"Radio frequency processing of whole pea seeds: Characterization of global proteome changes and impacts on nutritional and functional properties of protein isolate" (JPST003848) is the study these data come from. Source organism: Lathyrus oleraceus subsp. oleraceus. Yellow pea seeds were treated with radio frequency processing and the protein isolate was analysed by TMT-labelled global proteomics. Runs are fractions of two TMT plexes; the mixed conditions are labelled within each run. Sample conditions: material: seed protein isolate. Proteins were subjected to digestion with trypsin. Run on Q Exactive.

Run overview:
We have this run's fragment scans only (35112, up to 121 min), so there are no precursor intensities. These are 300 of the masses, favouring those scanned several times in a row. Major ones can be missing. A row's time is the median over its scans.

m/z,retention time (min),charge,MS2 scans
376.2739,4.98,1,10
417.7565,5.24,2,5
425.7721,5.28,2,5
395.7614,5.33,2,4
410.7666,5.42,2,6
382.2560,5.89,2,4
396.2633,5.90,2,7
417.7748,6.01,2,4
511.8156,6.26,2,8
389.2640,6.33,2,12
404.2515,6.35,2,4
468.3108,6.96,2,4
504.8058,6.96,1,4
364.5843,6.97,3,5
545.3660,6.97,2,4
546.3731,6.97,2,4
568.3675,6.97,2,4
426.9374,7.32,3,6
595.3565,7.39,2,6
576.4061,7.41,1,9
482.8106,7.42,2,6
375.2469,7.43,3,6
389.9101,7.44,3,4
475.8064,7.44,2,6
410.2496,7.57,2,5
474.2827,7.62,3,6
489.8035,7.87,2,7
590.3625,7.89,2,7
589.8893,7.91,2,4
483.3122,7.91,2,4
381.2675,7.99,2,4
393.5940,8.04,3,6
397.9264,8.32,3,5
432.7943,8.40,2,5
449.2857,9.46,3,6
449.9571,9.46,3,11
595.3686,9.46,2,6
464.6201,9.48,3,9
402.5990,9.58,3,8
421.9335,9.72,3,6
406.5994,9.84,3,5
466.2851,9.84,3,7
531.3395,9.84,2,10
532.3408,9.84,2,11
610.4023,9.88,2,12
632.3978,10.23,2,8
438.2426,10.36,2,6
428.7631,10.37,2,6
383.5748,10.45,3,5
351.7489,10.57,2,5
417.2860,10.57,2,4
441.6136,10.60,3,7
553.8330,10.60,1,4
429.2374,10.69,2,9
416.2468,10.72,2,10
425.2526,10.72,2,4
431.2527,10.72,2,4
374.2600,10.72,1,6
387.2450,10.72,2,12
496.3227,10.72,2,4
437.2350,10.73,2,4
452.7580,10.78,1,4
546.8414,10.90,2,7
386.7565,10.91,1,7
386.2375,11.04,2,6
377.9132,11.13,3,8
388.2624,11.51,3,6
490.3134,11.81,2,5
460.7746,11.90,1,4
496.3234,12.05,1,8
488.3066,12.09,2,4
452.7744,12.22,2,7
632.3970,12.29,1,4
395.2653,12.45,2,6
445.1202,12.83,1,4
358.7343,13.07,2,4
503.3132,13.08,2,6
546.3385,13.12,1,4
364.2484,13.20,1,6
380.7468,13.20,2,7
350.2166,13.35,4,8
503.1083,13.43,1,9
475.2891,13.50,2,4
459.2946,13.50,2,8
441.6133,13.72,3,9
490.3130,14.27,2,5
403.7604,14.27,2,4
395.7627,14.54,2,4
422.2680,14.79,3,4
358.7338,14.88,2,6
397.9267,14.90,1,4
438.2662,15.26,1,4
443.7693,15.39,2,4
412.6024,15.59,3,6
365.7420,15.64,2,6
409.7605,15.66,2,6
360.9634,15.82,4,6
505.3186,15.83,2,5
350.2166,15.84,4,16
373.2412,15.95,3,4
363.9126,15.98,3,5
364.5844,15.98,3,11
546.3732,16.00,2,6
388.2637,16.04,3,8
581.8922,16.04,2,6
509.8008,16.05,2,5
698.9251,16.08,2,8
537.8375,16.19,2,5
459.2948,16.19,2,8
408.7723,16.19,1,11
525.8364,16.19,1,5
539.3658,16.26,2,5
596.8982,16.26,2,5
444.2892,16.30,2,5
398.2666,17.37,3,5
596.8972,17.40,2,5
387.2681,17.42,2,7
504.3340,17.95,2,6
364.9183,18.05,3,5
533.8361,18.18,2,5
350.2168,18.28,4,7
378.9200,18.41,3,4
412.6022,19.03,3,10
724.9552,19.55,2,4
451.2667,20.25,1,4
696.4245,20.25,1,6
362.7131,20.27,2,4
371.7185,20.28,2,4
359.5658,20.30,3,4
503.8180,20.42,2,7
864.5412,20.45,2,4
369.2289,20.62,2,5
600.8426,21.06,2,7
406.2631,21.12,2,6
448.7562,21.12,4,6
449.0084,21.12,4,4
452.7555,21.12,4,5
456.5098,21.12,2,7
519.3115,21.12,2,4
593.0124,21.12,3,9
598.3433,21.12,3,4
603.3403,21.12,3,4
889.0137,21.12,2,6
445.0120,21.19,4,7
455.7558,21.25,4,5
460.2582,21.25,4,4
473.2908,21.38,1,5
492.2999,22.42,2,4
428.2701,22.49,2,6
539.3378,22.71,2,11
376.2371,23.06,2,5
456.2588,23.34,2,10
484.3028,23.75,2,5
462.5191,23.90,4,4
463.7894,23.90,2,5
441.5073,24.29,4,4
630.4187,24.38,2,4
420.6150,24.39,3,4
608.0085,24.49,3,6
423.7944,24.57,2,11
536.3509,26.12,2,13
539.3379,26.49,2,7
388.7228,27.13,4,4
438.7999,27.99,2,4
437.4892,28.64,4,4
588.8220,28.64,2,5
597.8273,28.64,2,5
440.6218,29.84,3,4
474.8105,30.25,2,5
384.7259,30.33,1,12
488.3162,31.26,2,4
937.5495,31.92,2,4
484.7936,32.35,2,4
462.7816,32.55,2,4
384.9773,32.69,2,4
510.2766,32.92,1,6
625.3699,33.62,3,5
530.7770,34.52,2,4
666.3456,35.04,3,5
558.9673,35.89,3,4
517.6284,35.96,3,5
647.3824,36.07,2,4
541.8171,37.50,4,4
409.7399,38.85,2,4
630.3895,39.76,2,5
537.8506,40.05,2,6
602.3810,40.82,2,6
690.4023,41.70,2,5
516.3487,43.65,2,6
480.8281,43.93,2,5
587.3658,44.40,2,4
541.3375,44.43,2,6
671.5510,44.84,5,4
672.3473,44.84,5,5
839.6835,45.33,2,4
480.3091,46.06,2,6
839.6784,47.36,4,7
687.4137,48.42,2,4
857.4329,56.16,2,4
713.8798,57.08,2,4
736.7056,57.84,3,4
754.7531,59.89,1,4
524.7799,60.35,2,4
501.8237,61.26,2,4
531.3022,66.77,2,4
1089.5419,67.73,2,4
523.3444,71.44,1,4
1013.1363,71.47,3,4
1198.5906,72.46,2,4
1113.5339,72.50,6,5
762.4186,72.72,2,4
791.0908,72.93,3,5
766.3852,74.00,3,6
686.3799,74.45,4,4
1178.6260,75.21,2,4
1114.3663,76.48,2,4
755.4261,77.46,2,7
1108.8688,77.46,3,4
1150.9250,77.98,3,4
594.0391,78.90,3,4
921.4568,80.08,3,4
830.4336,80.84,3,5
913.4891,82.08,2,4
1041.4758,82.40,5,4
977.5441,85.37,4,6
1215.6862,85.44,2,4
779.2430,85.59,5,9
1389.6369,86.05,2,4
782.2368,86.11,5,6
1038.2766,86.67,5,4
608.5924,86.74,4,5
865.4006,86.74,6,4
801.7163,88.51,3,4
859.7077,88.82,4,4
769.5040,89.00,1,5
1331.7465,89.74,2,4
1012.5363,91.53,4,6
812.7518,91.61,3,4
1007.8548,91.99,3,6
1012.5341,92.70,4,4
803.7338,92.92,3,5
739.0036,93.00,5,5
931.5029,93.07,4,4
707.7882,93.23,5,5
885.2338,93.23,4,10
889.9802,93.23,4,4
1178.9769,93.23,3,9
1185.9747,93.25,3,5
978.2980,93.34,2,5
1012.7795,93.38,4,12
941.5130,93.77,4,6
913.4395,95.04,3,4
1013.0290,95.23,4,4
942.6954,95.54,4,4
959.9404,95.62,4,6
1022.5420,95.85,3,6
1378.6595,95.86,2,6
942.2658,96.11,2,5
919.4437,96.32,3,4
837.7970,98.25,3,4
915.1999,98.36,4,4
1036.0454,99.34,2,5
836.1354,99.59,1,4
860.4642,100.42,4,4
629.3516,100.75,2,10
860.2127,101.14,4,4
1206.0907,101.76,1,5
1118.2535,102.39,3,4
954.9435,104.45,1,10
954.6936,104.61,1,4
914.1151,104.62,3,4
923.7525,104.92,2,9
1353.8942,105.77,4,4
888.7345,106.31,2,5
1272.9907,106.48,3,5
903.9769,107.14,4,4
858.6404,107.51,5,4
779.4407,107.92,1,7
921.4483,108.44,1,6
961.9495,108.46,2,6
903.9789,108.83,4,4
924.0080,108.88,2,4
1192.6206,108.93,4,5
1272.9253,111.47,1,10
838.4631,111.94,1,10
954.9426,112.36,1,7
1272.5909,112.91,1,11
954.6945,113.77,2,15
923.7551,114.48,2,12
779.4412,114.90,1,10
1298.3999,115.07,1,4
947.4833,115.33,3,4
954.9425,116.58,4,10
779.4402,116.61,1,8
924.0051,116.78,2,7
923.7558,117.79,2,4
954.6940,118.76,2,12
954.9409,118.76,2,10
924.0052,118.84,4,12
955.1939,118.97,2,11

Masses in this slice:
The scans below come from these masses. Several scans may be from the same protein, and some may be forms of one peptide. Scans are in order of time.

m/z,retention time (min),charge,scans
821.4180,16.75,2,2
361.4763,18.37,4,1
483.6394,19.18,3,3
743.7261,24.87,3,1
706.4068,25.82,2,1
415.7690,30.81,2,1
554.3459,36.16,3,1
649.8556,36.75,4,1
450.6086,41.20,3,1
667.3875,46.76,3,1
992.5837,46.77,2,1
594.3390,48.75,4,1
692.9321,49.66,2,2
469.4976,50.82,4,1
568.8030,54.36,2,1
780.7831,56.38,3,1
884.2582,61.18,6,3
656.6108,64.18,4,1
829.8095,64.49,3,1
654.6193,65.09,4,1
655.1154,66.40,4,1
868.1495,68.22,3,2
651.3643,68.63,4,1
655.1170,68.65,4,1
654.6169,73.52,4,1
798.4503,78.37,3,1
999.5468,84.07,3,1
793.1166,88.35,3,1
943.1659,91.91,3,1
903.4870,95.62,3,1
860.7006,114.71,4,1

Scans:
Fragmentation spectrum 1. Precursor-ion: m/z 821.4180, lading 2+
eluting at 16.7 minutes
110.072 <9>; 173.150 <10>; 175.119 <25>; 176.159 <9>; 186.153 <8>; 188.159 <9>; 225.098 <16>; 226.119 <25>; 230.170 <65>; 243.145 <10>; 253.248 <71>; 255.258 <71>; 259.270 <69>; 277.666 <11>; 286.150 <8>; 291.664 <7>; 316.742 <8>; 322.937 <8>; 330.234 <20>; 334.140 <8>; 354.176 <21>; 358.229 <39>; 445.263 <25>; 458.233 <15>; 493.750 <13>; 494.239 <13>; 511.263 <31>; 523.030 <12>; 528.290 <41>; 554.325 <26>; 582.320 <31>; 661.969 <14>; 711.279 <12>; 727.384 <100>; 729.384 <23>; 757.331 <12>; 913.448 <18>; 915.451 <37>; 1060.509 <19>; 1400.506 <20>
Candidate peptides:
- [TMT6plex]-QSHFADAQPQQR (99%)
Source protein: Vicilin (P13918)
Matched peaks: {"175.12": "y1", "528.29": "y4", "727.38": "y6", "913.45": "y8", "1060.51": "y9", "358.23": "b1", "445.26": "b2", "582.32": "b3", "729.38": "b4", "915.45": "b6", "458.23": "b6²⁺", "493.75": "b7²⁺", "286.15": "y2-NH3", "511.26": "y4-NH3", "330.23": "a1", "554.33": "a3", "225.10": "int(SH)", "226.12": "int(QP)", "334.14": "int(FAD)", "354.18": "int(QPQ)", "110.07": "H immonium", "230.17": "cleaved tag"}

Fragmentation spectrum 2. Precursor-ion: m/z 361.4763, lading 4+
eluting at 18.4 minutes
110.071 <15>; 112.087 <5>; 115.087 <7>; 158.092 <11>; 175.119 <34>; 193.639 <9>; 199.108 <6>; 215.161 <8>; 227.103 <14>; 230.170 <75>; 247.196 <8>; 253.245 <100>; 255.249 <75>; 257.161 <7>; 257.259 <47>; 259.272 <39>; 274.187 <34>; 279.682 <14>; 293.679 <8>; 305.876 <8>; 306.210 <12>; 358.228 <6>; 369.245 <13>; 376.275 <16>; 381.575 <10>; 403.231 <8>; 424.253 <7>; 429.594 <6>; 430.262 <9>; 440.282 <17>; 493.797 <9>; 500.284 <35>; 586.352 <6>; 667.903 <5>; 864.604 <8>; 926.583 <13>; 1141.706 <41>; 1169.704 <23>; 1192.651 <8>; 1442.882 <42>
Candidate peptides:
- [TMT6plex]-RAEK[TMT6plex]PEVR (99%)
Source protein: a variant or close relative of Large ribosomal subunit protein eL24 (KIW84_062114, A0A9D4W684)
Matched peaks: {"175.12": "y1", "274.19": "y2", "403.23": "y3", "500.28": "y4", "493.80": "y6²⁺", "193.64": "b1²⁺", "586.35": "b3", "293.68": "b3²⁺", "1169.70": "b6", "158.09": "y1-NH3", "257.16": "y2-NH3", "440.28": "b2-NH3", "926.58": "b4-NH3", "1141.71": "a6", "1442.88": "p", "112.09": "R-NH3 immonium", "230.17": "cleaved tag"}

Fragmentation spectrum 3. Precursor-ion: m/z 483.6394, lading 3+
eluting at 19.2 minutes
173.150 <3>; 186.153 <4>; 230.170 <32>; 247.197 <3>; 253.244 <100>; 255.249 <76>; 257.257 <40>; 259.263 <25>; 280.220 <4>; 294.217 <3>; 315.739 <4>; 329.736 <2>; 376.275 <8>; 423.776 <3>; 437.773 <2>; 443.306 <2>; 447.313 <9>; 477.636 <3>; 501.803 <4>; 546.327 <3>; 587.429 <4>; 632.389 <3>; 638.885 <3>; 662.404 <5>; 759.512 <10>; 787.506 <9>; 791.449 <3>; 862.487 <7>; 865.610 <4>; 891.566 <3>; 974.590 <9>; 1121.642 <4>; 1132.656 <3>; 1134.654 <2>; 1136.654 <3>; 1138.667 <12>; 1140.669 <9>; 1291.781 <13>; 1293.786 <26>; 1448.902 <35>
Candidate peptides:
- [TMT6plex]-K[TMT6plex]AESQAK[TMT6plex] (90%)
Source protein: Large ribosomal subunit protein eL24 (KIW84_062114, A0A9D4W684)
Matched peaks: {"376.28": "y1", "447.31": "y2", "662.40": "y4", "791.45": "y5", "862.49": "y6", "587.43": "b1", "294.22": "b1²⁺", "329.74": "b2²⁺", "787.51": "b3", "437.77": "b4²⁺", "501.80": "b5²⁺", "759.51": "a3", "477.64": "p-H2O³⁺", "1448.90": "p", "230.17": "cleaved tag"}

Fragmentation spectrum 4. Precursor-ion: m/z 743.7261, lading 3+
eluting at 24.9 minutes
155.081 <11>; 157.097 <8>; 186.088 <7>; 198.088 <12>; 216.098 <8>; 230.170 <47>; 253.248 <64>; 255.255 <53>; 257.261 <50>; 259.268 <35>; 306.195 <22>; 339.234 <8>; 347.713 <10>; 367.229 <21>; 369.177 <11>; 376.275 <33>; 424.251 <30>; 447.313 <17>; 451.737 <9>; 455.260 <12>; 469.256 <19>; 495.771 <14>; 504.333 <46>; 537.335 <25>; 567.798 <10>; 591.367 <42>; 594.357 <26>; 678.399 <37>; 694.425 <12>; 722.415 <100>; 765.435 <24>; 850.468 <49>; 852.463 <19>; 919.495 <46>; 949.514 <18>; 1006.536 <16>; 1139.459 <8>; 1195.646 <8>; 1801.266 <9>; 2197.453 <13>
Candidate peptides:
- [TMT6plex]-HGLGQQSAGSAGPSSSSGAK[TMT6plex] (99%)
Source protein: Guanine nucleotide-binding protein alpha subunit (KIW84_042485, A0A9D4XCN1)
Matched peaks: {"376.28": "y1", "447.31": "y2", "504.33": "y3", "591.37": "y4", "678.40": "y5", "765.44": "y6", "852.46": "y7", "949.51": "y8", "1006.54": "y9", "367.23": "b1", "424.25": "b2", "537.34": "b3", "594.36": "b4", "722.42": "b5", "850.47": "b6", "469.26": "b7²⁺", "919.50": "b7-H2O", "495.77": "b8-H2O²⁺", "567.80": "b10-H2O²⁺", "339.23": "a1", "155.08": "int(GP)", "186.09": "int(GQ)", "198.09": "int(QS-H2O)", "216.10": "int(QS)", "230.17": "cleaved tag"}

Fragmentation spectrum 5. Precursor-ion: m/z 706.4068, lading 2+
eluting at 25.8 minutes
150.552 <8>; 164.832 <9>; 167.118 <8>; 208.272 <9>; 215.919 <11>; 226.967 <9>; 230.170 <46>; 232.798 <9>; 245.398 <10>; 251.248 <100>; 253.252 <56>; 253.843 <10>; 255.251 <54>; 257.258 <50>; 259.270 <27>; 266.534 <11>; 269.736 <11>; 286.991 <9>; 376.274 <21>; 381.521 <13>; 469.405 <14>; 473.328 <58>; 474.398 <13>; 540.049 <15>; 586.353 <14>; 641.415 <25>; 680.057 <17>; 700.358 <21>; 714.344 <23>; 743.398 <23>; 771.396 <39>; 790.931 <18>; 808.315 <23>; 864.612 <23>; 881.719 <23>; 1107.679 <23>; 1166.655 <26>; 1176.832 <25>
Candidate peptides:
- [TMT6plex]-AGGGGGGGAPAPK[TMT6plex] (80%)
Source protein: Nucleobase-ascorbate transporter 6 (KIW84_041799, A0A9D4X9K3), if the peptide is right
Matched peaks: {"376.27": "y1", "473.33": "y2", "641.42": "y4", "700.36": "b8", "771.40": "b9", "743.40": "a9", "230.17": "cleaved tag"}

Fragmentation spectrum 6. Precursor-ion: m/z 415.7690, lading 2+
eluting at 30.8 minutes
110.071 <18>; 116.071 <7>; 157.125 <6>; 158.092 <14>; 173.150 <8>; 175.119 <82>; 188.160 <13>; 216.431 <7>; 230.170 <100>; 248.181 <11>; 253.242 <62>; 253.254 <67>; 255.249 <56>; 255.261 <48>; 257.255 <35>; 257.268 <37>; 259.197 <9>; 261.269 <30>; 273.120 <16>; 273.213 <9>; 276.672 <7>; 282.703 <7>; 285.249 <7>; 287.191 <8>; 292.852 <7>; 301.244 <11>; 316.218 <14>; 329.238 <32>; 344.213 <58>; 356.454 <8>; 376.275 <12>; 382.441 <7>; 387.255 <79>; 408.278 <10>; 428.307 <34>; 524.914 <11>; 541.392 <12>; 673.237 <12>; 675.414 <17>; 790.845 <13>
Candidate peptides: unidentified

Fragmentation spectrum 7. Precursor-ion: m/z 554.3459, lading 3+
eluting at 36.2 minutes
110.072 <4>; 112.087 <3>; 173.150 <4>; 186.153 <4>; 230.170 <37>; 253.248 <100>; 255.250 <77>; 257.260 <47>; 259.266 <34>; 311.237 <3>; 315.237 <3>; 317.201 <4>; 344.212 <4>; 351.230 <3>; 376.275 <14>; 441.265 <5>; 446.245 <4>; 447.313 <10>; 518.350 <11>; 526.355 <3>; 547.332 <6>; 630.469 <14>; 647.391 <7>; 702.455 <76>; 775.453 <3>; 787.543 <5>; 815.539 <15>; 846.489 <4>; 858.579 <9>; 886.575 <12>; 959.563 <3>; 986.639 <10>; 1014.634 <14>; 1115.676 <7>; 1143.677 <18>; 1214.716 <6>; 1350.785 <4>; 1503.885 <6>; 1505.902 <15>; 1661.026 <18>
Candidate peptides:
- [TMT6plex]-K[TMT6plex]DIAQEAAK[TMT6plex] (99%)
Source protein: Large ribosomal subunit protein eL24 (KIW84_062114, A0A9D4W684)
Matched peaks: {"376.28": "y1", "447.31": "y2", "518.35": "y3", "647.39": "y4", "775.45": "y5", "846.49": "y6", "959.56": "y7", "702.46": "b2", "815.54": "b3", "886.58": "b4", "1014.63": "b5", "1143.68": "b6", "1214.72": "b7", "787.54": "a3", "858.58": "a4", "986.64": "a5", "1115.68": "a6", "1661.03": "p", "230.17": "cleaved tag"}

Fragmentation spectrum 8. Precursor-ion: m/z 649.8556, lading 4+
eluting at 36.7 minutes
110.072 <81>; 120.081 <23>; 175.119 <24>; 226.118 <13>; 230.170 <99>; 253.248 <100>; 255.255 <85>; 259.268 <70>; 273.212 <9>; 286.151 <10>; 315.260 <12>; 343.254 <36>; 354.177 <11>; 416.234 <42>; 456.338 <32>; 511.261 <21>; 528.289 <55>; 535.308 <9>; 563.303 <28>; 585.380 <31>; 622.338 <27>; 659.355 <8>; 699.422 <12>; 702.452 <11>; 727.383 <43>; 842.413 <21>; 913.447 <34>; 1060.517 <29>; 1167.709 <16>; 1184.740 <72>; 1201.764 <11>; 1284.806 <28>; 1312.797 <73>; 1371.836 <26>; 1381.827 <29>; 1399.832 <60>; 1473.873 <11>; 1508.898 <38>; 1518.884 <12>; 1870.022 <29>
Relative to scan 1, the neutral mass is about 954.57 Da heavier. The peaks in common include scan 1's y1, y4, y6, y8 and y9. Moved by the same mass: that scan's b1 to 1312.80 (b7 here), b2 to 1399.83 (b8 here), b6 to 1870.02 (b12 here).
Candidate peptides:
- [TMT6plex]-ILENQK[TMT6plex]QSHFADAQPQQR (99%)
Source protein: Vicilin (P13918)
Matched peaks: {"175.12": "y1", "528.29": "y4", "727.38": "y6", "842.41": "y7", "913.45": "y8", "1060.52": "y9", "343.25": "b1", "456.34": "b2", "585.38": "b3", "699.42": "b4", "1184.74": "b6", "1312.80": "b7", "1399.83": "b8", "1870.02": "b12", "286.15": "y2-NH3", "511.26": "y4-NH3", "1167.71": "b6-NH3", "1381.83": "b8-H2O", "1518.88": "b9-H2O", "315.26": "a1", "1284.81": "a7", "1371.84": "a8", "226.12": "int(QP)", "354.18": "int(QPQ)", "110.07": "H immonium", "120.08": "F immonium", "230.17": "cleaved tag"}

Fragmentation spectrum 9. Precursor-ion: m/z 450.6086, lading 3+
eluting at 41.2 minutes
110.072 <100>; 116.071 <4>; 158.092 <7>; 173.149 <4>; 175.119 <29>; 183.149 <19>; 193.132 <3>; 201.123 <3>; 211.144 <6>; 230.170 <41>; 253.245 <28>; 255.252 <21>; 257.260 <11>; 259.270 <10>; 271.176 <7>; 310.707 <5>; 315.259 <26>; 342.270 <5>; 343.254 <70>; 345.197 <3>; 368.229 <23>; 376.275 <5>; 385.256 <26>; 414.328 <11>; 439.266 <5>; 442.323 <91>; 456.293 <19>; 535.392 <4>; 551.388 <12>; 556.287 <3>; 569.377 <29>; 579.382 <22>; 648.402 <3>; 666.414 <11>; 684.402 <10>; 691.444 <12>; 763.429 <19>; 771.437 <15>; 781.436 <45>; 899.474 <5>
Candidate peptides:
- [TMT6plex]-IVHSDLAPIR (99%)
Source protein: phosphoribosylformylglycinamidine synthase (KIW84_070666, A0A9D4VG90)
Matched peaks: {"175.12": "y1", "385.26": "y3", "193.13": "y3²⁺", "456.29": "y4", "569.38": "y5", "684.40": "y6", "771.44": "y7", "343.25": "b1", "442.32": "b2", "579.38": "b3", "666.41": "b4", "781.44": "b5", "158.09": "y1-NH3", "271.18": "y2-NH3", "368.23": "y3-NH3", "439.27": "y4-NH3", "648.40": "b4-H2O", "763.43": "b5-H2O", "315.26": "a1", "414.33": "a2", "551.39": "a3", "183.15": "int(PI-CO)", "211.14": "int(PI)", "110.07": "H immonium", "230.17": "cleaved tag"}

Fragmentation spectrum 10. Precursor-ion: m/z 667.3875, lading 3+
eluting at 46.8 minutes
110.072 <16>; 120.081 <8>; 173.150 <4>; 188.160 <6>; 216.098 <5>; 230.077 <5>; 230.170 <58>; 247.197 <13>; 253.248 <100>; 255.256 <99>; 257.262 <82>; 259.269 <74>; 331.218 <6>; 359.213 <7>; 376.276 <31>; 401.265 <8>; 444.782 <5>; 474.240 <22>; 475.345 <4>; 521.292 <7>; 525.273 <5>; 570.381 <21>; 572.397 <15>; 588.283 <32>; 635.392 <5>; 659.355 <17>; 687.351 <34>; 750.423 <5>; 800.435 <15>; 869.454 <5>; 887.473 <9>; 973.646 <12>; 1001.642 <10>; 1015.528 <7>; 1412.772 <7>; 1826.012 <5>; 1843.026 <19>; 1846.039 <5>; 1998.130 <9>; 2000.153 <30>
Candidate peptides:
- [TMT6plex]-EDNVISQIQRP[Oxidation]VK[TMT6plex] (45%)
Source protein: Vicilin (P13918), if the peptide is right
Matched peaks: {"376.28": "y1", "475.35": "y2", "359.21": "b1", "474.24": "b2", "588.28": "b3", "687.35": "b4", "800.44": "b5", "887.47": "b6", "1015.53": "b7", "1412.77": "b10", "570.38": "y3-H2O", "869.45": "b6-H2O", "331.22": "a1", "659.36": "a4", "2000.15": "p", "230.17": "cleaved tag"}

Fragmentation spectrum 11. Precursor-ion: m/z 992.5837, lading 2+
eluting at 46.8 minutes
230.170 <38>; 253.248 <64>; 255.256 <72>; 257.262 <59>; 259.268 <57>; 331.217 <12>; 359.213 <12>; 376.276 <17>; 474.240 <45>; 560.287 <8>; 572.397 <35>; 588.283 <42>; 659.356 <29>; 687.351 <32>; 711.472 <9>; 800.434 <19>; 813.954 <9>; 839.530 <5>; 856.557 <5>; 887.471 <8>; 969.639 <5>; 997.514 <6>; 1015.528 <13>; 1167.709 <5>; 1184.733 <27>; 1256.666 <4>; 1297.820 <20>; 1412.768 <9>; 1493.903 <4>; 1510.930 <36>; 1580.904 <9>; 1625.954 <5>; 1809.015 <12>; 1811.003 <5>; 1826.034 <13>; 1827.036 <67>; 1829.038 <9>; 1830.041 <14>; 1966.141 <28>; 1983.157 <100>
Candidate peptides:
- [TMT6plex]-EDNVISQIQRPVK[TMT6plex] (99%)
Source protein: Vicilin (P13918)
Matched peaks: {"376.28": "y1", "572.40": "y3", "856.56": "y5", "969.64": "y6", "1184.73": "y8", "1297.82": "y9", "1510.93": "y11", "1625.95": "y12", "359.21": "b1", "474.24": "b2", "588.28": "b3", "687.35": "b4", "800.43": "b5", "887.47": "b6", "1015.53": "b7", "1256.67": "b9", "1412.77": "b10", "711.47": "y4-NH3", "839.53": "y5-NH3", "1167.71": "y8-NH3", "1493.90": "y11-NH3", "997.51": "b7-H2O", "331.22": "a1", "560.29": "a3", "659.36": "a4", "230.17": "cleaved tag"}

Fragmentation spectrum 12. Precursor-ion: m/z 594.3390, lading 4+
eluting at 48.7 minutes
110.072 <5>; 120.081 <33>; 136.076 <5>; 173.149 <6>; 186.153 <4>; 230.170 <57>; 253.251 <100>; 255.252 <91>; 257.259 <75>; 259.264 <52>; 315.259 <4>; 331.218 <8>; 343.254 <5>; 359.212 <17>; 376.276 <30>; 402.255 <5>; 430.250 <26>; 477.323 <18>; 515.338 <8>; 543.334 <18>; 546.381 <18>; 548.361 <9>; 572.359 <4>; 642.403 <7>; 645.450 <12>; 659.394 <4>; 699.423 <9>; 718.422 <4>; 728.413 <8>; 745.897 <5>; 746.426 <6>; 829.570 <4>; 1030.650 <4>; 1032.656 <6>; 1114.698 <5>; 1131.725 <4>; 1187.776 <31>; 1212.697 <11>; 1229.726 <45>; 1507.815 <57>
Candidate peptides:
- [TMT6plex]-RK[TMT6plex]LEEDYDAFTATK[TMT6plex] (90%)
Source protein: Universal stress protein phos34 (KIW84_044052, A0A9D5ASI6)
Matched peaks: {"376.28": "y1", "477.32": "y2", "548.36": "y3", "1114.70": "b5", "1229.73": "b6", "1507.82": "b8", "1212.70": "b6-NH3", "745.90": "b8-NH3²⁺", "120.08": "F immonium", "136.08": "Y immonium", "230.17": "cleaved tag"}
Another precursor seems to contribute: [TMT6plex]-EAIVGLK[TMT6plex] [z=2] - b2 430.25, b3 543.33, y3 546.38, b4 642.40, y4 645.45, b5 699.42, y6 829.57

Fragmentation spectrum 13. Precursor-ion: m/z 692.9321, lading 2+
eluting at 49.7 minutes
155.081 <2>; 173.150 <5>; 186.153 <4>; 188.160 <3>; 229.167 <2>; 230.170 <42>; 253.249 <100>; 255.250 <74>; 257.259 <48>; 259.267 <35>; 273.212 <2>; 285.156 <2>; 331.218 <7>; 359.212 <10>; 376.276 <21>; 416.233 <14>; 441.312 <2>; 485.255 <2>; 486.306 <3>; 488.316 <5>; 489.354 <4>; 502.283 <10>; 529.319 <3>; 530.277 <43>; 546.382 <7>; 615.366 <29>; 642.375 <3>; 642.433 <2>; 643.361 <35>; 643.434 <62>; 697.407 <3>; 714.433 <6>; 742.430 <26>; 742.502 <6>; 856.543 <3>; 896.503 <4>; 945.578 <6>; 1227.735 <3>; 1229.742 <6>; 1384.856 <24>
Candidate peptides:
- [TMT6plex]-EGNIVPGIK[TMT6plex] (99%)
Source protein: Fructose-bisphosphate aldolase (KIW84_065976, A0A9D4WGV9)
Matched peaks: {"376.28": "y1", "546.38": "y3", "643.43": "y4", "742.50": "y5", "359.21": "b1", "416.23": "b2", "530.28": "b3", "643.36": "b4", "742.43": "b5", "896.50": "b7", "331.22": "a1", "502.28": "a3", "615.37": "a4", "714.43": "a5", "1384.86": "p", "285.16": "int(GNI)", "230.17": "cleaved tag"}

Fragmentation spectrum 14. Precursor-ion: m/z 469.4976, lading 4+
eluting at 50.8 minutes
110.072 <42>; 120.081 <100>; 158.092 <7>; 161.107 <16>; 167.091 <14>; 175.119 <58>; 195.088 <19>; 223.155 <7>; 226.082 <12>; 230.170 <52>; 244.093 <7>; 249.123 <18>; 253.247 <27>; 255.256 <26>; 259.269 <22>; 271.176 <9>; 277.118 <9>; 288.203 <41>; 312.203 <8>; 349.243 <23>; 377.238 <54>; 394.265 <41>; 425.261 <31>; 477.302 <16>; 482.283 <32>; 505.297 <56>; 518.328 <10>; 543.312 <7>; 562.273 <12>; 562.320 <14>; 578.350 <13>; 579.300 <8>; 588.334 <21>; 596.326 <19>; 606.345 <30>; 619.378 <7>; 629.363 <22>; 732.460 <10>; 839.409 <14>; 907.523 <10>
Candidate peptides: unassigned

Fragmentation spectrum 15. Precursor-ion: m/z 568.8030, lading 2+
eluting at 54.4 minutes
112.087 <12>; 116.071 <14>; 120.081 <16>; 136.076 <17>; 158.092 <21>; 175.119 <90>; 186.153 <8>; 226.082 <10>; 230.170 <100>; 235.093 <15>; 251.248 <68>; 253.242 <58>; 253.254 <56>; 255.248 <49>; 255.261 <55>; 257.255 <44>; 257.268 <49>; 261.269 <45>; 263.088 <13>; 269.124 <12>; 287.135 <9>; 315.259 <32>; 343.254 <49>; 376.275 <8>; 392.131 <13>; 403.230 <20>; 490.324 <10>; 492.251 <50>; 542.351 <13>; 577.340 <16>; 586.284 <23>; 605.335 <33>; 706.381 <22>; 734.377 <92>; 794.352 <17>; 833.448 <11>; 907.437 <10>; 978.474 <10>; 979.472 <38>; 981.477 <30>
Candidate peptides:
- [+229.1629]-LC[+45.9877]LEVER (90%)
Source protein: Universal stress protein phos34 (KIW84_044052, A0A9D5ASI6)
Matched peaks: {"175.12": "y1", "403.23": "y3", "794.35": "y6", "343.25": "b1", "492.25": "b2", "605.34": "b3", "734.38": "b4", "833.45": "b5", "158.09": "y1-NH3", "287.14": "y2-NH3", "315.26": "a1", "577.34": "a3", "706.38": "a4", "392.13": "int(C[+45.9877]LE)", "112.09": "R-NH3 immonium", "230.17": "cleaved tag"}

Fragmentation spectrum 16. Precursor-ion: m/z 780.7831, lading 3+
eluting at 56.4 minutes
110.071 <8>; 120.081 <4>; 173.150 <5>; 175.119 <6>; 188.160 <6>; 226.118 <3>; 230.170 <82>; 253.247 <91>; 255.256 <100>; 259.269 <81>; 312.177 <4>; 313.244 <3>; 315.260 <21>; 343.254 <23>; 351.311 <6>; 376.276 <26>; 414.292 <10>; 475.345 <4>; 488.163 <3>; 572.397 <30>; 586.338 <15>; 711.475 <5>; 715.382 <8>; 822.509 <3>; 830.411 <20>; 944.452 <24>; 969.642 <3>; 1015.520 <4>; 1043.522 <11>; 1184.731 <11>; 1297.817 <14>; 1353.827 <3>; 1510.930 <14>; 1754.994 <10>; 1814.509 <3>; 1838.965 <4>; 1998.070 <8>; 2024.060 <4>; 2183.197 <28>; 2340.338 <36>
Compared with scan 11, the neutral mass is about 356.17 Da heavier. Recurring here: scan 11's y1, y3, y6, y8, y9 and y11. Shifted by that mass: that scan's b1 to 715.38 (b5 here), b2 to 830.41 (b6 here), b3 to 944.45 (b7 here), b4 to 1043.52 (b8 here).
Candidate peptides:
- [TMT6plex]-LAGDEDNVISQIQRPVK[TMT6plex] (99%)
Source protein: Vicilin (P13918)
Matched peaks: {"376.28": "y1", "475.35": "y2", "572.40": "y3", "969.64": "y6", "1184.73": "y8", "1297.82": "y9", "1510.93": "y11", "1754.99": "y13", "1998.07": "y16", "343.25": "b1", "414.29": "b2", "586.34": "b4", "715.38": "b5", "830.41": "b6", "944.45": "b7", "1043.52": "b8", "711.48": "y4-NH3", "315.26": "a1", "1015.52": "a8", "2340.34": "p", "230.17": "cleaved tag"}

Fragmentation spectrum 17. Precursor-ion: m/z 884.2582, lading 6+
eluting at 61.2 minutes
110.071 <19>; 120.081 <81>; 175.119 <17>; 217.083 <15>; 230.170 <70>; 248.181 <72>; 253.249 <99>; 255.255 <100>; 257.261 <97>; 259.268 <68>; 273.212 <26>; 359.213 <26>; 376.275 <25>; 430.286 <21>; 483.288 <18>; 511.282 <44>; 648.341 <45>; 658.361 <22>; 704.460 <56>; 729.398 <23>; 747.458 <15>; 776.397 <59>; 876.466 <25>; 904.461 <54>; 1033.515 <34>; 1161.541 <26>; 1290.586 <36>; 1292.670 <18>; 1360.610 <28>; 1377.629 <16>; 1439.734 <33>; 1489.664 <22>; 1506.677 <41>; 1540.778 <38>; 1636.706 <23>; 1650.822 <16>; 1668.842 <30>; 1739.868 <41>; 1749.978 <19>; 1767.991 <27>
Candidate peptides: no confident match

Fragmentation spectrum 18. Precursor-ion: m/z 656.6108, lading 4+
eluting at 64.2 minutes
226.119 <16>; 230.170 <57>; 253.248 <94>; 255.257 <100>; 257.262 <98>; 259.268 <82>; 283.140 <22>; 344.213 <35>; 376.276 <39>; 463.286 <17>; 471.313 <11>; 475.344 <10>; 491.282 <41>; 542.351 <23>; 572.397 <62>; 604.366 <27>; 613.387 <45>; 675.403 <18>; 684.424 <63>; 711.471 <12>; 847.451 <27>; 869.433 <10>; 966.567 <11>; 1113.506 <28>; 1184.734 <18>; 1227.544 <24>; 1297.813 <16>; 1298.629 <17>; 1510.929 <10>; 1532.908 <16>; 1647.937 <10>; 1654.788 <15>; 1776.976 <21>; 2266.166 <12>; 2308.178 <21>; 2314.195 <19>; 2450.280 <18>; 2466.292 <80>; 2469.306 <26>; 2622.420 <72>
Relative to scan 16, the neutral mass is about 283.09 Da heavier. The peaks in common include that scan's y1, y2, y3, y8, y9 and y11. Moved by the same mass: scan 16's b6 to 1113.51 (b8 here), b7 to 1227.54 (b9 here).
Candidate peptides:
- [TMT6plex]-NFLAGDEDNVISQIQRPVK[TMT6plex] with a sodium ion in place of a proton (+21.982 Da) (unlocalised) (90%)
Source protein: Vicilin (P13918)
Matched peaks: {"376.28": "y1", "475.34": "y2", "572.40": "y3", "1184.73": "y8", "1297.81": "y9", "1510.93": "y11", "1647.94": "y12", "1776.98": "y13", "344.21": "b1", "491.28": "b2", "604.37": "b3", "675.40": "b4", "847.45": "b6", "1113.51": "b8", "1227.54": "b9", "1654.79": "b13", "711.47": "y4-NH3", "463.29": "a2", "230.17": "cleaved tag"}

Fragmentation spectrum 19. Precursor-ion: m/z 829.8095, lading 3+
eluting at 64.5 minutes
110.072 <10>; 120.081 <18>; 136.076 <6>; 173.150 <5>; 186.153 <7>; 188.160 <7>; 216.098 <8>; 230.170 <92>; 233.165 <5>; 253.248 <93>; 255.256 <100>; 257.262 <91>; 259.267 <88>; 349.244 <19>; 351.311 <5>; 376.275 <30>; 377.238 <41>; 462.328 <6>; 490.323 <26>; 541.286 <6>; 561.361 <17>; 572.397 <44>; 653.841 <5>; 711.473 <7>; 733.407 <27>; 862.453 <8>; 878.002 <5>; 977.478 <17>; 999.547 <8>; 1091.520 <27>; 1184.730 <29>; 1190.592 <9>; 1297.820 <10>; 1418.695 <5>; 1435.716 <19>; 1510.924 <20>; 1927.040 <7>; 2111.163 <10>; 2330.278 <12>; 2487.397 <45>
Against scan 16, the neutral mass is about 147.08 Da heavier. The peaks in common include scan 16's y1, y3, y8, y9 and y11. Moved by the same mass: scan 16's b1 to 490.32 (b2 here), b2 to 561.36 (b3 here), b4 to 733.41 (b5 here), b5 to 862.45 (b6 here), b6 to 977.48 (b7 here).
Candidate peptides:
- [TMT6plex]-FLAGDEDNVISQIQRPVK[TMT6plex] (99%)
Source protein: Vicilin (P13918)
Matched peaks: {"376.28": "y1", "572.40": "y3", "1184.73": "y8", "1297.82": "y9", "1510.92": "y11", "878.00": "y13²⁺", "1927.04": "y15", "999.55": "y16²⁺", "2111.16": "y17", "377.24": "b1", "490.32": "b2", "561.36": "b3", "733.41": "b5", "862.45": "b6", "977.48": "b7", "1091.52": "b8", "1190.59": "b9", "711.47": "y4-NH3", "349.24": "a1", "462.33": "a2", "2487.40": "p", "120.08": "F immonium", "230.17": "cleaved tag"}

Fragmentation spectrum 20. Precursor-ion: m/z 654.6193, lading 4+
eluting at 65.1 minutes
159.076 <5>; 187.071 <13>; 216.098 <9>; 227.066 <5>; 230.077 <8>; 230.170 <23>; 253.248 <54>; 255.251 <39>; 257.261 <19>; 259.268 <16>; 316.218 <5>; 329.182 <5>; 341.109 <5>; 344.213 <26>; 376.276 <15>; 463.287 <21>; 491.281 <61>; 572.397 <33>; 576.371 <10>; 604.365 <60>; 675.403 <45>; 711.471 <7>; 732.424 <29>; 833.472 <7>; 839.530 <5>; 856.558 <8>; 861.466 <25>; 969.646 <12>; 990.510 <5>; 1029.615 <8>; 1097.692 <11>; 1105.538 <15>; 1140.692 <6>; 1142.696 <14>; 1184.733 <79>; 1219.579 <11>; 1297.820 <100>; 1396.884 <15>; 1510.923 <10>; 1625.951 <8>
Candidate peptides: unassigned

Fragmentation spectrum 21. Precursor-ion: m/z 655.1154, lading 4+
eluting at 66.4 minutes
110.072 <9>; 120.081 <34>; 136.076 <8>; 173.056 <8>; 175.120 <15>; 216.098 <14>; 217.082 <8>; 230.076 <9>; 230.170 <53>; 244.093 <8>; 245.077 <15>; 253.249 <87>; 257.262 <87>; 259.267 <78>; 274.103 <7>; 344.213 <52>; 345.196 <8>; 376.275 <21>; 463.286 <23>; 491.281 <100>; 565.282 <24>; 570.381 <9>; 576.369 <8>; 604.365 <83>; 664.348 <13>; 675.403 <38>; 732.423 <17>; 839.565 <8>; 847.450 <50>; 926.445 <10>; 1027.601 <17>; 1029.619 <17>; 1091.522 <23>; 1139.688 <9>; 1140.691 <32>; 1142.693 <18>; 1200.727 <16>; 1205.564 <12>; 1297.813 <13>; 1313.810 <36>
Compared with scan 18, this peptide measures about 5.98 Da lighter. Shared peaks include that scan's b1, b2, b3, b4, b6 and y1.
Candidate peptides:
- [TMT6plex]-NFLAGDEDNVISQIQRP[Oxidation]VK[TMT6plex] (70%)
Source protein: Vicilin (P13918), if the peptide is right
Matched peaks: {"376.28": "y1", "1200.73": "y8", "1313.81": "y9", "344.21": "b1", "491.28": "b2", "604.37": "b3", "675.40": "b4", "732.42": "b5", "847.45": "b6", "1091.52": "b8", "1205.56": "b9", "570.38": "y3-H2O", "463.29": "a2", "576.37": "a3", "173.06": "int(GD)", "216.10": "int(SQ)", "217.08": "int(DE-CO)", "230.08": "int(DN)", "244.09": "int(AGD)", "245.08": "int(DE)", "120.08": "F immonium", "230.17": "cleaved tag"}

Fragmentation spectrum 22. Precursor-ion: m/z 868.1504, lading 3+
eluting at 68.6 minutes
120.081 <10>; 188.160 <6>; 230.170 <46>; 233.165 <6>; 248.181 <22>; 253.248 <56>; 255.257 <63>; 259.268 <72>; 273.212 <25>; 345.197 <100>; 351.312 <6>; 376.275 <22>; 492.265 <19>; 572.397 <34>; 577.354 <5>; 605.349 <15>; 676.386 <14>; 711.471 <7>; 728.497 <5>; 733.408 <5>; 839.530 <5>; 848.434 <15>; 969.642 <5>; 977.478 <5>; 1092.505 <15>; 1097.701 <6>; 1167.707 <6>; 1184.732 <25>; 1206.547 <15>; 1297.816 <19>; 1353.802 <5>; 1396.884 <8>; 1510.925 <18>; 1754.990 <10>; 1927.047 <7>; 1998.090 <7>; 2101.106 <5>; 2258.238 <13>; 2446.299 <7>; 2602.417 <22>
Compared with scan 18, this peptide measures about 20.98 Da lighter. The peaks in common include scan 18's y1, y3, y8, y9 and y11. Shifted by that mass: that scan's b8 to 1092.51, b9 to 1206.55.
Candidate peptides:
- [TMT6plex]-N[Deamidated]FLAGDEDNVISQIQRPVK[TMT6plex] (99%)
Source protein: Vicilin (P13918)
Matched peaks: {"376.28": "y1", "572.40": "y3", "728.50": "y4", "969.64": "y6", "1097.70": "y7", "1184.73": "y8", "1297.82": "y9", "1396.88": "y10", "1510.93": "y11", "1754.99": "y13", "1927.05": "y15", "1998.09": "y16", "2258.24": "y18", "345.20": "b1", "492.27": "b2", "605.35": "b3", "676.39": "b4", "733.41": "b5", "848.43": "b6", "977.48": "b7", "1092.51": "b8", "1206.55": "b9", "711.47": "y4-NH3", "839.53": "y5-NH3", "1167.71": "y8-NH3", "577.35": "a3", "2602.42": "p", "120.08": "F immonium", "230.17": "cleaved tag"}

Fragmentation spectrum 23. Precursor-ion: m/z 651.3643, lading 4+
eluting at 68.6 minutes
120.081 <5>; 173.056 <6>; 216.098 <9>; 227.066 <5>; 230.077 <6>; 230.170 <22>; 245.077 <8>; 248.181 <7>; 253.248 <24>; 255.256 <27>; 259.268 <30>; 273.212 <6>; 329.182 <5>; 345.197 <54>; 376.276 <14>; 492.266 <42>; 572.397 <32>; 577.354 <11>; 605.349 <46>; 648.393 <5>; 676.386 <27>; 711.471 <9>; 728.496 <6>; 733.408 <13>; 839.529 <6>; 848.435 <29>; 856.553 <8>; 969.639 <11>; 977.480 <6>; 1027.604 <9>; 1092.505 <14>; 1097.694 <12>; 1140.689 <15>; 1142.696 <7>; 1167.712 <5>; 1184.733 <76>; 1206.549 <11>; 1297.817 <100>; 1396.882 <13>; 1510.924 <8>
The same neutral mass as scan 22, in a different charge state and at about the same time. Shared peaks include scan 22's y3, y4, y6, y7, y8, y9, y10 and y11.
Candidate peptides:
- [TMT6plex]-N[Deamidated]FLAGDEDNVISQIQRPVK[TMT6plex] (99%)
Source protein: Vicilin (P13918)
Matched peaks: {"376.28": "y1", "572.40": "y3", "728.50": "y4", "856.55": "y5", "969.64": "y6", "1097.69": "y7", "1184.73": "y8", "1297.82": "y9", "1396.88": "y10", "1510.92": "y11", "345.20": "b1", "492.27": "b2", "605.35": "b3", "676.39": "b4", "733.41": "b5", "848.44": "b6", "977.48": "b7", "1092.51": "b8", "1206.55": "b9", "711.47": "y4-NH3", "839.53": "y5-NH3", "1167.71": "y8-NH3", "577.35": "a3", "648.39": "a4", "173.06": "int(GD)", "216.10": "int(SQ)", "227.07": "int(DE-H2O)", "230.08": "int(DN)", "245.08": "int(DE)", "329.18": "int(ISQ)", "120.08": "F immonium", "230.17": "cleaved tag"}

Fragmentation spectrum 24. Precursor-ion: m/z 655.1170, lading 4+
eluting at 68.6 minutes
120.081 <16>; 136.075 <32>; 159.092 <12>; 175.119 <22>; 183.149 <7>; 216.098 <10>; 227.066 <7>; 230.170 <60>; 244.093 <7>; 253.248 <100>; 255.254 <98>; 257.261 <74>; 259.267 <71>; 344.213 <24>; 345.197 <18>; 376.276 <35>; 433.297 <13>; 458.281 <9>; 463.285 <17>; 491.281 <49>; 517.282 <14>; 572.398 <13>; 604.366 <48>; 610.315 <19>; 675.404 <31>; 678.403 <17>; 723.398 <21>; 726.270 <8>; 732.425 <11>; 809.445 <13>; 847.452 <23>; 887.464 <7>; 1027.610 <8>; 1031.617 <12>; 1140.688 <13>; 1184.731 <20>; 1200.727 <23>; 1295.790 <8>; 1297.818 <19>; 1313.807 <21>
Candidate peptides: not identified

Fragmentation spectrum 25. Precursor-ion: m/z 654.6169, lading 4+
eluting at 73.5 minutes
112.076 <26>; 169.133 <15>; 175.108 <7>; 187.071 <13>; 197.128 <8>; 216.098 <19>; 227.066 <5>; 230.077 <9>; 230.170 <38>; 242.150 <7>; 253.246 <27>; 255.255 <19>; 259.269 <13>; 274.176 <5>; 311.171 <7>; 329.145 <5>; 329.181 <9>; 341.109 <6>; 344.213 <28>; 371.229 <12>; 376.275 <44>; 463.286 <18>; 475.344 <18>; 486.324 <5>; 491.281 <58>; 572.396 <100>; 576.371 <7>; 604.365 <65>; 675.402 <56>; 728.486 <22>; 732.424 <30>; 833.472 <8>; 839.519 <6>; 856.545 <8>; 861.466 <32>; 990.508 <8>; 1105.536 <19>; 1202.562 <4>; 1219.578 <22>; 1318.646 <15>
Candidate peptides: unassigned

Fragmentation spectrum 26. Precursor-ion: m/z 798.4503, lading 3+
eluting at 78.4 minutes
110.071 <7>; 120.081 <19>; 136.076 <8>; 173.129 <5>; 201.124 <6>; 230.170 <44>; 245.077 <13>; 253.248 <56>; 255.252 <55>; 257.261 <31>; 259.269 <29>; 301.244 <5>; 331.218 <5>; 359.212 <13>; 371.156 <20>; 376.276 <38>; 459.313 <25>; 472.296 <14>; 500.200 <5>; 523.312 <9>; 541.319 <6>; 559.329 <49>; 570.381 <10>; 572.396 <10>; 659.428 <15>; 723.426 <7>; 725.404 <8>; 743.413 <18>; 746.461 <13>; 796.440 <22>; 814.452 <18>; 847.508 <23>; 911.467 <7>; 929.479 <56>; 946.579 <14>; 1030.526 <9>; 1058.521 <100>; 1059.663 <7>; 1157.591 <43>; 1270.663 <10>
Candidate peptides:
- [TMT6plex]-ELSPSADEVIIVTSSLM[Oxidation]K[TMT6plex] (65%)
- [TMT6plex]-EISPSADEVIIVTSSLM[Oxidation]K[TMT6plex] (35%)
I/L variants: identical fragment masses.
Source protein: Coatomer subunit gamma (KIW84_074296, A0A9D4ZWN5)
Matched peaks (top candidate): {"376.28": "y1", "523.31": "y2", "723.43": "y4", "359.21": "b1", "472.30": "b2", "559.33": "b3", "743.41": "b5", "814.45": "b6", "929.48": "b7", "1058.52": "b8", "1157.59": "b9", "1270.66": "b10", "459.31": "y2-CH4SO", "572.40": "y3-CH4SO", "659.43": "y4-CH4SO", "746.46": "y5-CH4SO", "847.51": "y6-CH4SO", "946.58": "y7-CH4SO", "1059.66": "y8-CH4SO", "541.32": "b3-H2O", "725.40": "b5-H2O", "796.44": "b6-H2O", "911.47": "b7-H2O", "331.22": "a1", "1030.53": "a8", "173.13": "int(LS-CO)", "201.12": "int(LS)", "245.08": "int(DE)", "371.16": "int(PSAD)", "500.20": "int(PSADE)", "230.17": "cleaved tag"}

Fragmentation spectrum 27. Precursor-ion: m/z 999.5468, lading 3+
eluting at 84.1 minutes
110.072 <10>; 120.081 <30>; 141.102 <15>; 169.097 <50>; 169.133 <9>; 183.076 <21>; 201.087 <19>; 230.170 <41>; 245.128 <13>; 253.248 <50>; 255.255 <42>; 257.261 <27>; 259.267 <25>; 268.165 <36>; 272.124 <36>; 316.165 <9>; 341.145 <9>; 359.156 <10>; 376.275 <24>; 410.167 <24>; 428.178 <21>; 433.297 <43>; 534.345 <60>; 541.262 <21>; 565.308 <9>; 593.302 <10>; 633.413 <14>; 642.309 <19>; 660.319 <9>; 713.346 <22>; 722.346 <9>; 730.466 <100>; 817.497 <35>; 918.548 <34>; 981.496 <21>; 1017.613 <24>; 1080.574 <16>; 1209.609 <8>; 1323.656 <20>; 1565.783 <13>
Candidate peptides:
- [Acetyl]-SAASSITAIHVENIEFPAVVTSPVTGK[TMT6plex] (99%)
Source protein: Chalcone-flavonone isomerase family protein (KIW84_066406, A0A9D5ADT0)
Matched peaks: {"376.28": "y1", "433.30": "y2", "534.35": "y3", "633.41": "y4", "730.47": "y5", "817.50": "y6", "918.55": "y7", "1017.61": "y8", "201.09": "b2", "272.12": "b3", "359.16": "b4", "660.32": "b7", "981.50": "b10", "1080.57": "b11", "1209.61": "b12", "1323.66": "b13", "1565.78": "b15", "183.08": "b2-H2O", "341.15": "b4-H2O", "428.18": "b5-H2O", "541.26": "b6-H2O", "642.31": "b7-H2O", "713.35": "b8-H2O", "141.10": "int(PA-CO)", "169.10": "int(PA)", "245.13": "int(FP)", "268.17": "int(PAV)", "316.17": "int(FPA)", "110.07": "H immonium", "120.08": "F immonium", "230.17": "cleaved tag"}

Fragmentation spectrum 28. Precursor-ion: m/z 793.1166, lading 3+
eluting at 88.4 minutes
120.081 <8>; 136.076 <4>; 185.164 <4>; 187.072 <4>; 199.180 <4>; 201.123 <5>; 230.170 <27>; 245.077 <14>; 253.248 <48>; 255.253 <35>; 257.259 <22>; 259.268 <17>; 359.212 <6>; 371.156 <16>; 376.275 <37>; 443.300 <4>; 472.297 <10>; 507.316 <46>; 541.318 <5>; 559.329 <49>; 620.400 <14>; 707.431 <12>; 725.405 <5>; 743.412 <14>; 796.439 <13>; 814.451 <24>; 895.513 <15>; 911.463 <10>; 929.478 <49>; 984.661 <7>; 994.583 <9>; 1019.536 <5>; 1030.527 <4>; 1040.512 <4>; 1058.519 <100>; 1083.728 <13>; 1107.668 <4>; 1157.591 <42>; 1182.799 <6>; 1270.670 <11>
Candidate peptides:
- [TMT6plex]-ELSPSADEVIIVTSSLMK[TMT6plex] (65%)
- [TMT6plex]-EISPSADEVIIVTSSLMK[TMT6plex] (35%)
I/L variants: identical fragment masses.
Source protein: Coatomer subunit gamma (KIW84_074296, A0A9D4ZWN5)
Matched peaks (top candidate): {"376.28": "y1", "507.32": "y2", "620.40": "y3", "707.43": "y4", "895.51": "y6", "994.58": "y7", "1107.67": "y8", "359.21": "b1", "472.30": "b2", "559.33": "b3", "743.41": "b5", "814.45": "b6", "929.48": "b7", "1058.52": "b8", "1157.59": "b9", "1270.67": "b10", "541.32": "b3-H2O", "725.41": "b5-H2O", "796.44": "b6-H2O", "911.46": "b7-H2O", "1040.51": "b8-H2O", "1030.53": "a8", "187.07": "int(AD)", "201.12": "int(LS)", "245.08": "int(DE)", "371.16": "int(PSAD)", "230.17": "cleaved tag"}

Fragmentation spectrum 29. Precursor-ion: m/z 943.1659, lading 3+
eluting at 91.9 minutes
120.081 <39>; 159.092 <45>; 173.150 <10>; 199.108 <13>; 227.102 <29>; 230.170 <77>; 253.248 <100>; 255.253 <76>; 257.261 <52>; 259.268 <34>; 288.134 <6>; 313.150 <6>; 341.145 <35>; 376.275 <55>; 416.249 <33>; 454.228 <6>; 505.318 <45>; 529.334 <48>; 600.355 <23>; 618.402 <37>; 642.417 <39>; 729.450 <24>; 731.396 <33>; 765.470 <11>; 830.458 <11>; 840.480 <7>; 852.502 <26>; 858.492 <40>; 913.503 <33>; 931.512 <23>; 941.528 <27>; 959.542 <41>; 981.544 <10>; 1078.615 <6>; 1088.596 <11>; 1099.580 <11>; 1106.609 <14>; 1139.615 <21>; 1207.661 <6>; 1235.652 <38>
Candidate peptides:
- [TMT6plex]-WLLSETFEPENLGTESFLEK[TMT6plex] (99%)
Source protein: phosphoribosylformylglycinamidine synthase (KIW84_070666, A0A9D4VG90)
Matched peaks: {"376.28": "y1", "505.32": "y2", "618.40": "y3", "765.47": "y4", "852.50": "y5", "981.54": "y6", "1139.62": "y8", "416.25": "b1", "529.33": "b2", "642.42": "b3", "729.45": "b4", "858.49": "b5", "959.54": "b6", "1106.61": "b7", "1235.65": "b8", "840.48": "b5-H2O", "941.53": "b6-H2O", "1088.60": "b7-H2O", "1078.62": "a7", "1207.66": "a8", "199.11": "int(EP-CO)", "227.10": "int(EP)", "341.15": "int(PEN)", "454.23": "int(PENL)", "120.08": "F immonium", "159.09": "W immonium", "230.17": "cleaved tag"}

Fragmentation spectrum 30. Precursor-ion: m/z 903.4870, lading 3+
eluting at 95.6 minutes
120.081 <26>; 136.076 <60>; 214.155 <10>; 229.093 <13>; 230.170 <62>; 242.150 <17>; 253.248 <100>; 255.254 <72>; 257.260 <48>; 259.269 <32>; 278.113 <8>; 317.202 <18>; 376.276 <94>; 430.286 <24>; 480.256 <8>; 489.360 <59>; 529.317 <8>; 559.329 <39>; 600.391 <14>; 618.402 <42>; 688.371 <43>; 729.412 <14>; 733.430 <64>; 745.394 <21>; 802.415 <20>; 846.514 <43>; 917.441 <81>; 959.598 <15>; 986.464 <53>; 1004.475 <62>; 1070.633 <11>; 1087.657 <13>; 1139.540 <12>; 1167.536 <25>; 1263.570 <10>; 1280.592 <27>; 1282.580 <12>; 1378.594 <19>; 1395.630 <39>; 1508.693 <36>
Candidate peptides:
- [TMT6plex]-SIEEGGDSYNNLIQLIDELK[TMT6plex] (75%)
- [TMT6plex]-SIEEGGDSYNNLLQLIDELK[TMT6plex] (25%)
I/L variants: identical fragment masses.
Source protein: Soyasapogenol B glucuronide galactosyltransferase (KIW84_034061, A0A9D4Y1Q5)
Matched peaks (top candidate): {"376.28": "y1", "489.36": "y2", "618.40": "y3", "733.43": "y4", "846.51": "y5", "959.60": "y6", "1087.66": "y7", "317.20": "b1", "430.29": "b2", "559.33": "b3", "688.37": "b4", "745.39": "b5", "802.42": "b6", "917.44": "b7", "1004.48": "b8", "1167.54": "b9", "1395.63": "b11", "600.39": "y3-H2O", "1070.63": "y7-NH3", "986.46": "b8-H2O", "1263.57": "b10-H2O", "1378.59": "b11-NH3", "1139.54": "a9", "214.16": "int(IQ-CO)", "229.09": "int(NN)", "242.15": "int(IQ)", "278.11": "int(YN)", "136.08": "Y immonium", "230.17": "cleaved tag"}

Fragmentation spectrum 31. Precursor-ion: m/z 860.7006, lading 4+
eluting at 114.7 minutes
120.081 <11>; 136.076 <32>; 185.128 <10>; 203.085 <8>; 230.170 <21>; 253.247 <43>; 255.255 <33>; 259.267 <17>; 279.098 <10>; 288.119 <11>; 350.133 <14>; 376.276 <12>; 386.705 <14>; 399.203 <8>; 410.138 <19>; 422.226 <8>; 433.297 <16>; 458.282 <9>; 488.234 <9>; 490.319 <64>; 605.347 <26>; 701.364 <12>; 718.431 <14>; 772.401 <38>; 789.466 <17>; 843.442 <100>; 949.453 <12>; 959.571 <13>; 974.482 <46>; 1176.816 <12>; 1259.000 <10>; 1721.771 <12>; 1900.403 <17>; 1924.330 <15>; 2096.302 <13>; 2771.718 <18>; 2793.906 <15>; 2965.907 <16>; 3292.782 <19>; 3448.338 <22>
Candidate peptides:
- [TMT6plex]-LDGEGAAMYDAAISLSEAMIELGIAIDGGK[TMT6plex] (90%)
Source protein: phosphoribosylformylglycinamidine synthase (KIW84_070666, A0A9D4VG90)
Matched peaks: {"376.28": "y1", "433.30": "y2", "490.32": "y3", "605.35": "y4", "718.43": "y5", "789.47": "y6", "959.57": "y8", "458.28": "b2", "701.36": "b5", "772.40": "b6", "843.44": "b7", "974.48": "b8", "185.13": "int(AI)", "203.09": "int(AM)", "279.10": "int(YD)", "288.12": "int(SEA)", "350.13": "int(YDA)", "410.14": "int(MYD)", "136.08": "Y immonium", "230.17": "cleaved tag"}

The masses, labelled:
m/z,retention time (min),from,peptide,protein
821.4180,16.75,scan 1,[TMT6plex]-QSHFADAQPQQR,Vicilin (P13918)
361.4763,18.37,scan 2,[TMT6plex]-RAEK[TMT6plex]PEVR,a variant or close relative of Large ribosomal subunit protein eL24 (A0A9D4W684)
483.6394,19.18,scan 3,[TMT6plex]-K[TMT6plex]AESQAK[TMT6plex],Large ribosomal subunit protein eL24 (A0A9D4W684)
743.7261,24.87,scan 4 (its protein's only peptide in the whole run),[TMT6plex]-HGLGQQSAGSAGPSSSSGAK[TMT6plex],Guanine nucleotide-binding protein alpha subunit (A0A9D4XCN1) (rests on one peptide)
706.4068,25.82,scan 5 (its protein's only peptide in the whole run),[TMT6plex]-AGGGGGGGAPAPK[TMT6plex] (uncertain),"Nucleobase-ascorbate transporter 6 (A0A9D4X9K3), if the peptide is right (rests on one peptide)"
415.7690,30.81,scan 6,unlabelled,-
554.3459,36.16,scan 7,[TMT6plex]-K[TMT6plex]DIAQEAAK[TMT6plex],Large ribosomal subunit protein eL24 (A0A9D4W684)
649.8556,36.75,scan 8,[TMT6plex]-ILENQK[TMT6plex]QSHFADAQPQQR,Vicilin (P13918)
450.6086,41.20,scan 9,[TMT6plex]-IVHSDLAPIR,phosphoribosylformylglycinamidine synthase (A0A9D4VG90)
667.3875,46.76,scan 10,[TMT6plex]-EDNVISQIQRP[Oxidation]VK[TMT6plex] (only a guess),"Vicilin (P13918), if the peptide is right"
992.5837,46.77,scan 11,[TMT6plex]-EDNVISQIQRPVK[TMT6plex],Vicilin (P13918)
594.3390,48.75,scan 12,[TMT6plex]-RK[TMT6plex]LEEDYDAFTATK[TMT6plex],Universal stress protein phos34 (A0A9D5ASI6)
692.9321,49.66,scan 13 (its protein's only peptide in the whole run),[TMT6plex]-EGNIVPGIK[TMT6plex],Fructose-bisphosphate aldolase (A0A9D4WGV9) (rests on one peptide)
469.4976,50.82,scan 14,unlabelled,-
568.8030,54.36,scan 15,[+229.1629]-LC[+45.9877]LEVER,Universal stress protein phos34 (A0A9D5ASI6)
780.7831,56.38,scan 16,[TMT6plex]-LAGDEDNVISQIQRPVK[TMT6plex],Vicilin (P13918)
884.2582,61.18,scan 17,unlabelled,-
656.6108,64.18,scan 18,"[TMT6plex]-NFLAGDEDNVISQIQRPVK[TMT6plex], carrying a sodium ion in place of a proton (+21.982 Da) at an undetermined site",Vicilin (P13918)
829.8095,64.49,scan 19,[TMT6plex]-FLAGDEDNVISQIQRPVK[TMT6plex],Vicilin (P13918)
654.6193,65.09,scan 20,unlabelled,-
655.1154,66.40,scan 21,[TMT6plex]-NFLAGDEDNVISQIQRP[Oxidation]VK[TMT6plex] (uncertain),"Vicilin (P13918), if the peptide is right"
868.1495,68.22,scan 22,[TMT6plex]-N[Deamidated]FLAGDEDNVISQIQRPVK[TMT6plex],Vicilin (P13918)
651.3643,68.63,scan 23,[TMT6plex]-N[Deamidated]FLAGDEDNVISQIQRPVK[TMT6plex],Vicilin (P13918)
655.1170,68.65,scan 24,unlabelled,-
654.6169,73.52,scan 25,unlabelled,-
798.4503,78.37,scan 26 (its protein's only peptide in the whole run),[TMT6plex]-ELSPSADEVIIVTSSLM[Oxidation]K[TMT6plex] (I or L uncertain),Coatomer subunit gamma (A0A9D4ZWN5) (rests on one peptide)
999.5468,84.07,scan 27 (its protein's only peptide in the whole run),[Acetyl]-SAASSITAIHVENIEFPAVVTSPVTGK[TMT6plex],Chalcone-flavonone isomerase family protein (A0A9D5ADT0) (rests on one peptide)
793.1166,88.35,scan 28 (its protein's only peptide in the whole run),[TMT6plex]-ELSPSADEVIIVTSSLMK[TMT6plex] (I or L uncertain),Coatomer subunit gamma (A0A9D4ZWN5) (rests on one peptide)
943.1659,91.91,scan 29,[TMT6plex]-WLLSETFEPENLGTESFLEK[TMT6plex],phosphoribosylformylglycinamidine synthase (A0A9D4VG90)
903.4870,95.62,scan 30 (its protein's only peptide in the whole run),[TMT6plex]-SIEEGGDSYNNLIQLIDELK[TMT6plex] (I or L uncertain),Soyasapogenol B glucuronide galactosyltransferase (A0A9D4Y1Q5) (rests on one peptide)
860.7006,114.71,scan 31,[TMT6plex]-LDGEGAAMYDAAISLSEAMIELGIAIDGGK[TMT6plex],phosphoribosylformylglycinamidine synthase (A0A9D4VG90)

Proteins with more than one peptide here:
- Scans 1, 8, 11, 16, 18, 19, 22 and 23: 6 peptides of Vicilin (P13918). These scans cover residues 396-414 and 428-445 of its 459 residues. Scans 10 and 21 may belong here too.
- Scans 2, 3 and 7: 3 peptides of Large ribosomal subunit protein eL24 (KIW84_062114, A0A9D4W684) or of its close relatives.
- Scans 9, 29 and 31: 3 peptides of phosphoribosylformylglycinamidine synthase (KIW84_070666, A0A9D4VG90). These scans cover residues 145-164, 856-885 and 1323-1332 of its 1410 residues.
- Scans 12 and 15: 2 peptides of Universal stress protein phos34 (KIW84_044052, A0A9D5ASI6). These scans cover residues 123-136 and 165-171 of its 329 residues.